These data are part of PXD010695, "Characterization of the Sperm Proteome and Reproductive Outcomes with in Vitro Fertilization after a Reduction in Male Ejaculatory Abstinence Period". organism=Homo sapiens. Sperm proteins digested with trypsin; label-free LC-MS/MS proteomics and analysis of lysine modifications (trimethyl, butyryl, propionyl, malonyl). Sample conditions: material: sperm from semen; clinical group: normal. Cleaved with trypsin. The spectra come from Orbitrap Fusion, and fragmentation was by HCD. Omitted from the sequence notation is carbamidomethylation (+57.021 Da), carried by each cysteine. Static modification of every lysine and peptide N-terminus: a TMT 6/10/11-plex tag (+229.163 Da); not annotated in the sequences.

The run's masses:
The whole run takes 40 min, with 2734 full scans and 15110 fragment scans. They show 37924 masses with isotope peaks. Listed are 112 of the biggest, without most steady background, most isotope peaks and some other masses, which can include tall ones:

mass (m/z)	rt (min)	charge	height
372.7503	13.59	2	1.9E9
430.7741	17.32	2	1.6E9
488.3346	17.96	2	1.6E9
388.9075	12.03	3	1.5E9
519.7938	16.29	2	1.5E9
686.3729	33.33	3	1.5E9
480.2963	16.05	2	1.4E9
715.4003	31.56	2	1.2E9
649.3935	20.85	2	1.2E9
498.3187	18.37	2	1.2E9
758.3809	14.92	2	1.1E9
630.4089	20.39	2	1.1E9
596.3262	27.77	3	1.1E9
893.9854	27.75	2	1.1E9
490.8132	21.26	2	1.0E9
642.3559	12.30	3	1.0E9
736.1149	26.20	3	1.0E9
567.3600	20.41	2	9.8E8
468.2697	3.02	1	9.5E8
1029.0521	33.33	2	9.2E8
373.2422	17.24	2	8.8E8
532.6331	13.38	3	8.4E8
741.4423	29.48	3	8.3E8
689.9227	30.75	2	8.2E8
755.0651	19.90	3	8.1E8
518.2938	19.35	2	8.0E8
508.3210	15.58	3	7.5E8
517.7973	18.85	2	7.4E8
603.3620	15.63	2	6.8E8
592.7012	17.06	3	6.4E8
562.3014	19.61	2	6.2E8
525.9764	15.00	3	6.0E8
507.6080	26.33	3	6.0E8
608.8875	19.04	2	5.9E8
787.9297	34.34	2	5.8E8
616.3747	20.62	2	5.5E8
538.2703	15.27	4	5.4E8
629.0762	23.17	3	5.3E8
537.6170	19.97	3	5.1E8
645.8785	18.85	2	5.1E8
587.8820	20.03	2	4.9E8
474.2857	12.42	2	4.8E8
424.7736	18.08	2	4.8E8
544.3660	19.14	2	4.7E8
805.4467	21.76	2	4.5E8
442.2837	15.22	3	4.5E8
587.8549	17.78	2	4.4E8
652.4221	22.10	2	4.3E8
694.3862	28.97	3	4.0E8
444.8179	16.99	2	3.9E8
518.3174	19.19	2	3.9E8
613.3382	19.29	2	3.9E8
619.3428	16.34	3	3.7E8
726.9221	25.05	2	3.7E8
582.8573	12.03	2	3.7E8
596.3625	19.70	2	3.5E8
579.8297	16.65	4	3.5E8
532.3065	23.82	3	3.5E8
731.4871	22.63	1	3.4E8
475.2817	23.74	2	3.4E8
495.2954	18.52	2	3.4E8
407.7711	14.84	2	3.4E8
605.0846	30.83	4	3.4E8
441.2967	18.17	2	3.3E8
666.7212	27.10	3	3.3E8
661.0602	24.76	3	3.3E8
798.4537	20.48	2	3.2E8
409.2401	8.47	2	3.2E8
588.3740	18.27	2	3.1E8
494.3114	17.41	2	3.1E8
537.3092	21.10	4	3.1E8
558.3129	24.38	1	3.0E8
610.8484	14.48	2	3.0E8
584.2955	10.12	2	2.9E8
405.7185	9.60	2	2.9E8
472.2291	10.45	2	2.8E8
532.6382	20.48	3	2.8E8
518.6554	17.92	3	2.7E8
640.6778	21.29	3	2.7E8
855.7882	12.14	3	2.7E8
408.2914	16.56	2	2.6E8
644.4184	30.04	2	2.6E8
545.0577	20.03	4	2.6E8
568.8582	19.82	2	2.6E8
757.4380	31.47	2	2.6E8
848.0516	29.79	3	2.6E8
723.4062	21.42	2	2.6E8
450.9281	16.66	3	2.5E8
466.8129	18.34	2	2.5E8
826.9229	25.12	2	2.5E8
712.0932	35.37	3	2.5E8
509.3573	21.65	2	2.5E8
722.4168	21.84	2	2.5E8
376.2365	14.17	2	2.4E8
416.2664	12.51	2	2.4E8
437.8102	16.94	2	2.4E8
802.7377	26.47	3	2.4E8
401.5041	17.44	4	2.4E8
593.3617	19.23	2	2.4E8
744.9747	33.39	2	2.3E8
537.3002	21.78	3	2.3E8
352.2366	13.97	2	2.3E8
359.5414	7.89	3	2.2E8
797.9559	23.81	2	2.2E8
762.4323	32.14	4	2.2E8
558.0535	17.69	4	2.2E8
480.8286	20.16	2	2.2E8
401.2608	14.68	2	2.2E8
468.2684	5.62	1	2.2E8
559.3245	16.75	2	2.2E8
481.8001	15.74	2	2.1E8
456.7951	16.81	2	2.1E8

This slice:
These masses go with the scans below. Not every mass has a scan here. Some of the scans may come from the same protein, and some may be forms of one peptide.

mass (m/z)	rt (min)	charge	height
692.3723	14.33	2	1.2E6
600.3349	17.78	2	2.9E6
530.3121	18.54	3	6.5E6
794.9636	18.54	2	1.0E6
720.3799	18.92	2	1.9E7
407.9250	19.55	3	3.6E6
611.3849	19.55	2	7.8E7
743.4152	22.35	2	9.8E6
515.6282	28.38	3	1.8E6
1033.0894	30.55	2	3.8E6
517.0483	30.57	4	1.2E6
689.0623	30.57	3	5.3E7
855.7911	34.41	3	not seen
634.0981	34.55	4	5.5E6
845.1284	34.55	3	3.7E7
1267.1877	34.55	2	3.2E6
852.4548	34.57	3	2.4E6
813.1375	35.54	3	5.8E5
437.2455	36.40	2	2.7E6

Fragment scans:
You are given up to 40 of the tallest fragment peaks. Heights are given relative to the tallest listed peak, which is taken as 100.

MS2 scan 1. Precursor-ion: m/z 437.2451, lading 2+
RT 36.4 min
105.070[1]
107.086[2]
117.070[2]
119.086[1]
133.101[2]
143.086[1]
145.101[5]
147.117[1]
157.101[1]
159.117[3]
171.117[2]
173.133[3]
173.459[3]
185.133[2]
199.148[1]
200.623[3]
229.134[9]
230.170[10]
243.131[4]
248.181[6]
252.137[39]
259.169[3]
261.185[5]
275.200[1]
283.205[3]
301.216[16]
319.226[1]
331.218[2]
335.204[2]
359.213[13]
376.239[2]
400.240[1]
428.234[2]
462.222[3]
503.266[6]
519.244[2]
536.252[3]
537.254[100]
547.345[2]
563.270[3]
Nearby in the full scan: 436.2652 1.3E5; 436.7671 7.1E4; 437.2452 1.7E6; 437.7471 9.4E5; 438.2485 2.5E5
Assigned peaks: none made
First choice: not identified

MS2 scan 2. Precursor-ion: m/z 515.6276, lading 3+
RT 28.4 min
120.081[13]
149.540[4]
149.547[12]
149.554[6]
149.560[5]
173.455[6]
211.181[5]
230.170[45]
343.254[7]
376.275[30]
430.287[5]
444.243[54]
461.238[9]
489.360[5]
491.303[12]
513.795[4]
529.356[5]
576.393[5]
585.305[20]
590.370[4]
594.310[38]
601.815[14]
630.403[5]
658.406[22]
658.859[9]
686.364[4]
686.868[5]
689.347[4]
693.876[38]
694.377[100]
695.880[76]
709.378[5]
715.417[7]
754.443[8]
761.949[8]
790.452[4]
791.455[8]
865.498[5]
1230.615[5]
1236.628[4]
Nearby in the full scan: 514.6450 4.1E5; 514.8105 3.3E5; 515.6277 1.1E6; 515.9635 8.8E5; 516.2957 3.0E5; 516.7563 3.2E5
Assigned peaks: none made
First choice: no confident match

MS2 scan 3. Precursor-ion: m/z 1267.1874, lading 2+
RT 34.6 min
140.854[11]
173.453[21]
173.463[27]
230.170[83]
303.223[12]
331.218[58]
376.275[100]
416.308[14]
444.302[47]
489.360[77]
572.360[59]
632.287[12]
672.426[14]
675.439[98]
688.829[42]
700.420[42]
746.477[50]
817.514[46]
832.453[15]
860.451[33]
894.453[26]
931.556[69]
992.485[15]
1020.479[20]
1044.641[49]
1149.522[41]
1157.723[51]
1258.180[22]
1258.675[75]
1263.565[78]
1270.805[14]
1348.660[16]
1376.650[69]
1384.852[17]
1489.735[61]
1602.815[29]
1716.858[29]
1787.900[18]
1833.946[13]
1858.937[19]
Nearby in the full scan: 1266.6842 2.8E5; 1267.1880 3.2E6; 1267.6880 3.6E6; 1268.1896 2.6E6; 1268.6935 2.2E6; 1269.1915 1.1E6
Assigned peaks: 376.275 = y1+ +K; 489.360 = y2+ +L; 675.439 = y3+ +W; 746.477 = y4+ +A; 817.514 = y5+ +A; 931.556 = y6+ +N; 1044.641 = y7+ +L; 1157.723 = y8+ +L; 1270.805 = y9+ +I; 1384.852 = y10+ +N; 1833.946 = y13+ +CCE; 331.218 = b1+ +T; 444.302 = b2+ +I; 572.360 = b3+ +Q; 700.420 = b4+ +Q; 860.451 = b5+ +C; 1020.479 = b6+ +C; 1149.522 = b7+ +E; 1263.565 = b8+ +N; 1376.650 = b9+ +I; 1489.735 = b10+ +L; 1602.815 = b11+ +L; 1716.858 = b12+ +N; 1787.900 = b13+ +A; 1858.937 = b14+ +A; 303.223 = a1+; 416.308 = a2+; 672.426 = a4+; 832.453 = a5+; 992.485 = a6+; 1348.660 = a9+; 1258.180 = p-H2O++; 1258.675 = p-NH3++; 230.170 = cleaved tag
First choice: TIQQCCENILLNAAWLK
ID confidence: 99%
From: Puromycin-sensitive aminopeptidase (NPEPPS, P55786)

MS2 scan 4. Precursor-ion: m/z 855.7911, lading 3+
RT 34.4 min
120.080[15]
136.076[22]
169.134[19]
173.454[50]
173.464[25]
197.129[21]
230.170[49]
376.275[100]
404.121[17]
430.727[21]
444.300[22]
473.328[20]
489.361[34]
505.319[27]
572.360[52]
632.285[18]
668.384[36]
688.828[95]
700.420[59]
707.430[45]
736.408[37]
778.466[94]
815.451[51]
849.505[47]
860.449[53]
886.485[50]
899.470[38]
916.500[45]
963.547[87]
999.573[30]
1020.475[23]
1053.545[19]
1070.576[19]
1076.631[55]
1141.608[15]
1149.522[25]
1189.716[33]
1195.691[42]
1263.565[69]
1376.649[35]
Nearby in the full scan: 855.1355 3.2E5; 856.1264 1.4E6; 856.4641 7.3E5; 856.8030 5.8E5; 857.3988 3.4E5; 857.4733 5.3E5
Compared with scan 3, the neutral mass is about 31.99 Da heavier. Recurring here: that scan's b4+, b5+, b6+, b7+, b8+, b9+, y1+ and y2+. Moved by the same mass: that scan's y3+ to 707.430, y4+ to 778.466, y5+ to 849.505, y6+ to 963.547, y7+ to 1076.631.
Assigned peaks: 376.275 = y1+ +K; 489.361 = y2+ +L; 707.430 = y3+ +W[Dioxidation]; 778.466 = y4+ +A; 849.505 = y5+ +A; 963.547 = y6+ +N; 1076.631 = y7+ +L; 1189.716 = y8+ +L; 444.300 = b2+ +TI; 572.360 = b3+ +Q; 700.420 = b4+ +Q; 860.449 = b5+ +C; 1020.475 = b6+ +C; 1149.522 = b7+ +E; 1263.565 = b8+ +N; 1376.649 = b9+ +I; 404.121 = int. CEN; 230.170 = cleaved tag
First choice: TIQQCCENILLNAAW[Dioxidation]LK
ID confidence: 90%
From: Puromycin-sensitive aminopeptidase (NPEPPS, P55786)

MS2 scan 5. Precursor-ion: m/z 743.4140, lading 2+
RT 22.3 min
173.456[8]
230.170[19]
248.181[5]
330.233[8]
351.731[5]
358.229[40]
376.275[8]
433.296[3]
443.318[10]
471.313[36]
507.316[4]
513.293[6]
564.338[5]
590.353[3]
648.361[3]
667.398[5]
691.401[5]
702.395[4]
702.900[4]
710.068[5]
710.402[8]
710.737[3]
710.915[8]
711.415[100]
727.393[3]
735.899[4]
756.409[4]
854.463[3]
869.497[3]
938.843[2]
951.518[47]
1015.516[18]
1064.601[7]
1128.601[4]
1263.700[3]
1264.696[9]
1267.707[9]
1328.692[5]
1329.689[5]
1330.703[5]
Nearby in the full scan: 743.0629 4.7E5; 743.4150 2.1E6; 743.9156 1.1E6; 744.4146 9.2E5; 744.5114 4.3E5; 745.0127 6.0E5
Assigned peaks: 376.275 = y1+ +K; 507.316 = y2+ +M; 1015.516 = y6+; 1128.601 = y7+ +I; 358.229 = b1+ +Q; 471.313 = b2+ +I; 590.353 = y3-CH4SO+; 691.401 = y4-CH4SO+; 854.463 = y5-CH4SO+; 951.518 = y6-CH4SO+; 1064.601 = y7-CH4SO+; 330.233 = a1+; 443.318 = a2+; 711.415 = p-CH4SO++; 230.170 = cleaved tag
First choice: QIPYTM[Oxidation]MK
ID confidence: 95%
From: Solute carrier family 25 member 3 (SLC25A3, Q00325)

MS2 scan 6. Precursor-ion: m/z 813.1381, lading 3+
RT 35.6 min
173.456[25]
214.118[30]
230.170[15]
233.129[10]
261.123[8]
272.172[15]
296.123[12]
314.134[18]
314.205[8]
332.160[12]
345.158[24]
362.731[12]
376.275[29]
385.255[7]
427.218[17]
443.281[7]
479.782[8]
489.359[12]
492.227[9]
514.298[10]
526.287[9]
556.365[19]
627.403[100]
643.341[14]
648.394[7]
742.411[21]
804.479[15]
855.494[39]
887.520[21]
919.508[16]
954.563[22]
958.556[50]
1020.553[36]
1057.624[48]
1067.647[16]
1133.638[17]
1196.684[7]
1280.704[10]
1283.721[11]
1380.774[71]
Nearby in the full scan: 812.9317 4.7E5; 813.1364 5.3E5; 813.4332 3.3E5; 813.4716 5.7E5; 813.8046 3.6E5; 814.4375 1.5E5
Assigned peaks: 272.172 = y2+ +PR; 385.255 = y3+ +I; 514.298 = y4+ +E; 643.341 = y5+ +E; 742.411 = y6+ +V; 855.494 = y7+ +L; 954.563 = y8+ +V; 1067.647 = y9+ +L; 1196.684 = y10+ +E; 1283.721 = y11+ +S; 1380.774 = y12+ +P; 443.281 = b2+ +NV; 556.365 = b3+ +L; 627.403 = b4+ +A; 887.520 = b6+ +PY; 958.556 = b7+ +A; 1057.624 = b8+ +V; 233.129 = int. PY-CO; 261.123 = int. PY; 296.123 = int. PSE-H2O; 314.134 = int. PSE; 332.160 = int. APY; 427.218 = int. PSEL; 526.287 = int. PSELV; 230.170 = cleaved tag
First choice: NVLAPYAVPSELVLVEEIPR
ID confidence: 99%
From: Malonate--CoA ligase ACSF3, mitochondrial (ACSF3, Q4G176)

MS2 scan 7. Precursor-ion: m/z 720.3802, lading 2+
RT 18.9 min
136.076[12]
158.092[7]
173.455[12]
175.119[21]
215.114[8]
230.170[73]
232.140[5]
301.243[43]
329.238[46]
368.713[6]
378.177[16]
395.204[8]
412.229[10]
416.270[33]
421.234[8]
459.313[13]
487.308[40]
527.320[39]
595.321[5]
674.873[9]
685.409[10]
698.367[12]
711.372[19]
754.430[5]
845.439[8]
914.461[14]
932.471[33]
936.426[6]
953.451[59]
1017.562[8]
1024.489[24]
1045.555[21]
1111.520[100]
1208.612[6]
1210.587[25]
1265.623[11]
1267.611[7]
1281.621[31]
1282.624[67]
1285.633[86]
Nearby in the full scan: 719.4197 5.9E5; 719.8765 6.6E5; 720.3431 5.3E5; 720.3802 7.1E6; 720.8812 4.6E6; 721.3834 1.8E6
Assigned peaks: 175.119 = y1+ +R; 232.140 = y2+ +G; 395.204 = y3+ +Y; 595.321 = y5+ +SI; 378.177 = y6++ +C; 953.451 = y8+ +PT; 1024.489 = y9+ +A; 1111.520 = y10+ +S; 329.238 = b1+ +V; 416.270 = b2+ +S; 487.308 = b3+ +A; 685.409 = b5+ +PT; 845.439 = b6+ +C; 932.471 = b7+ +S; 1045.555 = b8+ +I; 1208.612 = b9+ +Y; 158.092 = y1-NH3+; 215.114 = y2-NH3+; 936.426 = y8-NH3+; 914.461 = b7-H2O+; 301.243 = a1+; 459.313 = a3+; 1017.562 = a8+; 711.372 = p-H2O++; 136.076 = immonium Y; 230.170 = cleaved tag
First choice: VSAPTCSIYGR
ID confidence: 99%
From: Ciliary microtubule associated protein 1B (CIMAP1B, A8MYP8)

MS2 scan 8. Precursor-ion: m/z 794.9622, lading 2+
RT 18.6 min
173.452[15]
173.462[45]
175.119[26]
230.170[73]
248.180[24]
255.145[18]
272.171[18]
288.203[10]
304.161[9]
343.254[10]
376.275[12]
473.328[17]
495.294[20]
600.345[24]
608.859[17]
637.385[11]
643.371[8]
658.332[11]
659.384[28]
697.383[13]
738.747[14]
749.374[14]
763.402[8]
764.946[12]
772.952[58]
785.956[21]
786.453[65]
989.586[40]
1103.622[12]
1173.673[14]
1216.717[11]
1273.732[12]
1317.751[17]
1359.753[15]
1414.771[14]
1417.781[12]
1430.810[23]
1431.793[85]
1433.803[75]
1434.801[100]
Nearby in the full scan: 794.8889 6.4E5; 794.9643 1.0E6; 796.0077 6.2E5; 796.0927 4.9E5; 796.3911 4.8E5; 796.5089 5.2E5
Assigned peaks: 175.119 = y1+ +R; 272.171 = y2+ +P; 600.345 = y5+ +NIT; 1173.673 = y8+ +KSE; 989.586 = b4+; 495.294 = b4++; 1103.622 = b5+ +N; 1216.717 = b6+ +I; 608.859 = b6++; 1317.751 = b7+ +T; 659.384 = b7++; 255.145 = y2-NH3+; 785.956 = p-H2O++; 786.453 = p-NH3++; 230.170 = cleaved tag
First choice: WKSENITPR
ID confidence: 99%
From: Disintegrin and metalloproteinase domain-containing protein 29 (ADAM29, Q9UKF5)

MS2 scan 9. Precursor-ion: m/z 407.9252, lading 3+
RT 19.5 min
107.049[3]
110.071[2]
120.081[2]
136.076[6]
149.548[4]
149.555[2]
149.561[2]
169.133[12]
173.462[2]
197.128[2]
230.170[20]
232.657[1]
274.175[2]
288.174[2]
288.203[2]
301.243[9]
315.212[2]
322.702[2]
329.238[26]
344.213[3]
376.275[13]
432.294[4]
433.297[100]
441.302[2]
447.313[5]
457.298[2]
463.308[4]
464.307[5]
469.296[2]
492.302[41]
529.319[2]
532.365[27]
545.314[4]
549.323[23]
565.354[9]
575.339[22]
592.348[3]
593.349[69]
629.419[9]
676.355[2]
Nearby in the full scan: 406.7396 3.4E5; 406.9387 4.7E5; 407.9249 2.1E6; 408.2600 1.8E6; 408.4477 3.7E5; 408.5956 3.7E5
Assigned peaks: 376.275 = y1+ +K; 433.297 = y2+ +G; 532.365 = y3+ +V; 629.419 = y4+ +P; 315.212 = y4++; 329.238 = b1+ +V; 492.302 = b2+ +Y; 593.349 = b3+ +T; 575.339 = b3-H2O+; 301.243 = a1+; 464.307 = a2+; 565.354 = a3+; 169.133 = int. PV-CO; 197.128 = int. PV; 136.076 = immonium Y; 230.170 = cleaved tag
First choice: VYTPVGK
ID confidence: 99%
From: Puromycin-sensitive aminopeptidase (NPEPPS, P55786) (or a close relative)

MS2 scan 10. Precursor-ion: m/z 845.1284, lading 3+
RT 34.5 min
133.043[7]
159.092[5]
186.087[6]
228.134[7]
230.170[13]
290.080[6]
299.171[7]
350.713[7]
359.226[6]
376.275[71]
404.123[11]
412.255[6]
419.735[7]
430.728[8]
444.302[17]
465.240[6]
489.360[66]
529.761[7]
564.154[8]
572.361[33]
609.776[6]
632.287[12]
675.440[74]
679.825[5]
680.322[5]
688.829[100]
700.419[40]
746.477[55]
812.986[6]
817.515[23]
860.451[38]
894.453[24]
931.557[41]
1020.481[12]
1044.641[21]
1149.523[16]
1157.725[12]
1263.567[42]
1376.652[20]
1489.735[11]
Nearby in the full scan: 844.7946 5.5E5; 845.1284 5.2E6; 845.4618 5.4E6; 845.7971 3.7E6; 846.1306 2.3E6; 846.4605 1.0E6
Same neutral mass as scan 3, in a different charge state and at about the same time. The peaks in common include scan 3's y1+, y2+, y3+, y4+, y5+, y6+, y7+ and y8+.
Assigned peaks: 376.275 = y1+ +K; 489.360 = y2+ +L; 675.440 = y3+ +W; 746.477 = y4+ +A; 817.515 = y5+ +A; 931.557 = y6+ +N; 1044.641 = y7+ +L; 1157.725 = y8+ +L; 444.302 = b2+ +TI; 572.361 = b3+ +Q; 700.419 = b4+ +Q; 860.451 = b5+ +C; 1020.481 = b6+ +C; 1149.523 = b7+ +E; 1263.567 = b8+ +N; 1376.652 = b9+ +I; 1489.735 = b10+ +L; 186.087 = int. NA; 228.134 = int. NI; 290.080 = int. CE; 299.171 = int. LNA; 404.123 = int. CEN; 412.255 = int. LLNA; 564.154 = int. CCEN; 133.043 = immonium C(cam); 159.092 = immonium W; 230.170 = cleaved tag
First choice: TIQQCCENILLNAAWLK
ID confidence: 99%
From: Puromycin-sensitive aminopeptidase (NPEPPS, P55786)

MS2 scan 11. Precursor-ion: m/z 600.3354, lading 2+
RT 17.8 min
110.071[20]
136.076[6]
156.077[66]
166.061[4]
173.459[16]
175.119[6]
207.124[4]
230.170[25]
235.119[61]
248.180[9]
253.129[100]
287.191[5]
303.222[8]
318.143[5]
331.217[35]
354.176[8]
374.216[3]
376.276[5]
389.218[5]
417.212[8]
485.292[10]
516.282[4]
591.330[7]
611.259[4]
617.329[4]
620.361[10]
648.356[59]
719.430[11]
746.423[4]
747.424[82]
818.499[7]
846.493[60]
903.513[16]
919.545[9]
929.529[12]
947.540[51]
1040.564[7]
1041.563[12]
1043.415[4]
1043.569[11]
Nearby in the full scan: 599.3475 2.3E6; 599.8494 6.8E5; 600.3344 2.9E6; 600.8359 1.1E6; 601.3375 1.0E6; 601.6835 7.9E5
Assigned peaks: 156.077 = y1+ +H; 253.129 = y2+ +P; 354.176 = y3+ +T; 331.217 = b1+ +T; 485.292 = b3+ +PG; 648.356 = b4+ +Y; 747.424 = b5+ +V; 846.493 = b6+ +V; 947.540 = b7+ +T; 235.119 = y2-H2O+; 929.529 = b7-H2O+; 303.222 = a1+; 620.361 = a4+; 719.430 = a5+; 818.499 = a6+; 919.545 = a7+; 591.330 = p-H2O++; 318.143 = int. PGY; 417.212 = int. PGYV; 516.282 = int. PGYVV; 617.329 = int. PGYVVT; 110.071 = immonium H; 136.076 = immonium Y; 230.170 = cleaved tag
First choice: TPGYVVTPH
ID confidence: 99%
From: Glutamine--tRNA ligase (QARS1, P47897)

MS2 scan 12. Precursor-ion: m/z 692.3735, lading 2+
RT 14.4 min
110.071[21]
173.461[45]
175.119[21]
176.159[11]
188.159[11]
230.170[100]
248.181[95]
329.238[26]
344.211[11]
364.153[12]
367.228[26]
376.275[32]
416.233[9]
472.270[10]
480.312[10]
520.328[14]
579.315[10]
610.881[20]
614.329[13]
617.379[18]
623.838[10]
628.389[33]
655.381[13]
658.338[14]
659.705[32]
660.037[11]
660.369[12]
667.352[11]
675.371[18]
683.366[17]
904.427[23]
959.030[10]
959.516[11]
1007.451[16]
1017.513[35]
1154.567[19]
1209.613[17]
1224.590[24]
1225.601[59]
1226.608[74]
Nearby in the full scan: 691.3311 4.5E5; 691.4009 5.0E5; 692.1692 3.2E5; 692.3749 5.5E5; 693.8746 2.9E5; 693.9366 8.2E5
Assigned peaks: 175.119 = y1+ +R; 904.427 = y7+; 1017.513 = y8+ +L; 367.228 = b1+ +H; 480.312 = b2+ +L; 1209.613 = b8+; 683.366 = p-H2O++; 110.071 = immonium H; 230.170 = cleaved tag
First choice: HLAQCLQER
ID confidence: 70%
From: GH3 domain-containing protein (GHDC, Q8N2G8), if the peptide is right

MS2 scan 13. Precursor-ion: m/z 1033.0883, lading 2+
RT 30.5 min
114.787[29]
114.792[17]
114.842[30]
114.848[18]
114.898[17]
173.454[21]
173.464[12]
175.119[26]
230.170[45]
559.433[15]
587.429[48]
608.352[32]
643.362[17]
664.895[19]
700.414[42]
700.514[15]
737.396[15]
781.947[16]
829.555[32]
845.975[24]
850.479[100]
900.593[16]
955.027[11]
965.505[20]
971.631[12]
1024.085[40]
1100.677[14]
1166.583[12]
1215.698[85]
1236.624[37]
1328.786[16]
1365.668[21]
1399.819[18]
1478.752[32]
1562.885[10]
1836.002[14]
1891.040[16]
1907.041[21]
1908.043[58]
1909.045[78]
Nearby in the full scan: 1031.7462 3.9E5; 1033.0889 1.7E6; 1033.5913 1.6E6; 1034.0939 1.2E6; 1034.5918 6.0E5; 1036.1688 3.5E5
Assigned peaks: 175.119 = y1+ +R; 737.396 = y6+; 850.479 = y7+ +I; 965.505 = y8+ +D; 1236.624 = y11+ +AAE; 1365.668 = y12+ +E; 1478.752 = y13+ +L; 587.429 = b1+ +K; 700.514 = b2+ +L; 829.555 = b3+ +E; 900.593 = b4+ +A; 971.631 = b5+ +A; 1100.677 = b6+ +E; 1215.698 = b7+ +D; 608.352 = b7++; 1328.786 = b8+ +I; 664.895 = b8++; 1399.819 = b9+ +A; 700.414 = b9++; 1562.885 = b10+ +Y; 781.947 = b10++; 845.975 = b11++ +Q; 559.433 = a1+; 1024.085 = p-H2O++; 230.170 = cleaved tag
First choice: KLEAAEDIAYQLSR
ID confidence: 99%
From: Prohibitin 1 (PHB1, P35232)

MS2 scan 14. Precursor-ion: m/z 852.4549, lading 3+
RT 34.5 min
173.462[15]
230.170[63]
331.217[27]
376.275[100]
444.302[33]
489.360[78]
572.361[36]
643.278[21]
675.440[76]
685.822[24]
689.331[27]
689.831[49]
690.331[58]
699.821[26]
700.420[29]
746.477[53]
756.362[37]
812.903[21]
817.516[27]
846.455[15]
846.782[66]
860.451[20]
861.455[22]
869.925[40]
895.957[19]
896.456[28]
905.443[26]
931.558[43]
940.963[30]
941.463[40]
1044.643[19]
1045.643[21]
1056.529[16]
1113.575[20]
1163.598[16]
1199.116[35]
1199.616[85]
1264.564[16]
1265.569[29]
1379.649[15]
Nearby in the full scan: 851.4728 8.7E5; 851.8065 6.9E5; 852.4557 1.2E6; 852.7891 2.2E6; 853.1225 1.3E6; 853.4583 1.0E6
Relative to scan 10, this peptide measures about 21.98 Da heavier. The peaks in common include scan 10's b5+, y1+, y2+, y3+, y4+, y5+, y6+ and y7+.
Assigned peaks: 376.275 = y1+ +K; 489.360 = y2+ +L; 675.440 = y3+ +W; 746.477 = y4+ +A; 817.516 = y5+ +A; 931.558 = y6+ +N; 1044.643 = y7+ +L; 1056.529 = y15++; 331.217 = b1+ +T; 444.302 = b2+ +I; 572.361 = b3+ +Q; 700.420 = b4+ +Q; 860.451 = b5+ +C; 846.455 = p-H2O+++; 846.782 = p-NH3+++; 230.170 = cleaved tag; 1045.643 = y7+ isotope
First choice: TIQQCCENILLNAAWLK with a sodium ion in place of a proton (+21.982 Da) (unlocalised)
ID confidence: 90%
From: Puromycin-sensitive aminopeptidase (NPEPPS, P55786)

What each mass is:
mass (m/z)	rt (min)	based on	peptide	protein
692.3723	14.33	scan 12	HLAQCLQER (uncertain)	GHDC, if the peptide is right
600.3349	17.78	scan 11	TPGYVVTPH	QARS1
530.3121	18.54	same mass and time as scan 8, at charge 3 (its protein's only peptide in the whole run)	WKSENITPR	ADAM29 (rests on one peptide)
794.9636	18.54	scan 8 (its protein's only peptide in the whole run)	WKSENITPR	ADAM29 (rests on one peptide)
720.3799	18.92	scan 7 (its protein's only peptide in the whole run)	VSAPTCSIYGR	CIMAP1B (rests on one peptide)
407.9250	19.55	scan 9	VYTPVGK	NPEPPS (or a close relative)
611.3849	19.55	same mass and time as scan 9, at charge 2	VYTPVGK	NPEPPS (or a close relative)
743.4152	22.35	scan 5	QIPYTM[Oxidation]MK	SLC25A3
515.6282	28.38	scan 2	no label	-
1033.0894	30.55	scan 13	KLEAAEDIAYQLSR	PHB1
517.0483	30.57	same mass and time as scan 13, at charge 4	KLEAAEDIAYQLSR	PHB1
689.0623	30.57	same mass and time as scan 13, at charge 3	KLEAAEDIAYQLSR	PHB1
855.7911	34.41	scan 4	TIQQCCENILLNAAW[Dioxidation]LK	NPEPPS
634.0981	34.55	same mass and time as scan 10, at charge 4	TIQQCCENILLNAAWLK	NPEPPS
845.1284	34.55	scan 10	TIQQCCENILLNAAWLK	NPEPPS
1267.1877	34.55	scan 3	TIQQCCENILLNAAWLK	NPEPPS
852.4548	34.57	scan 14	TIQQCCENILLNAAWLK and a sodium ion in place of a proton (+21.982 Da), position not fixed by the fragments	NPEPPS
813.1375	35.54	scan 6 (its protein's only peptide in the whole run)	NVLAPYAVPSELVLVEEIPR	ACSF3 (rests on one peptide)
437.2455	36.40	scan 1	no label	-

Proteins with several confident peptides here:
- Scans 3, 4, 9, 10 and 14: 2 peptides of Puromycin-sensitive aminopeptidase (NPEPPS, P55786). These scans cover residues 268-274 and 883-899 of its 919 residues. 1 of the peptides could also come from a close relative.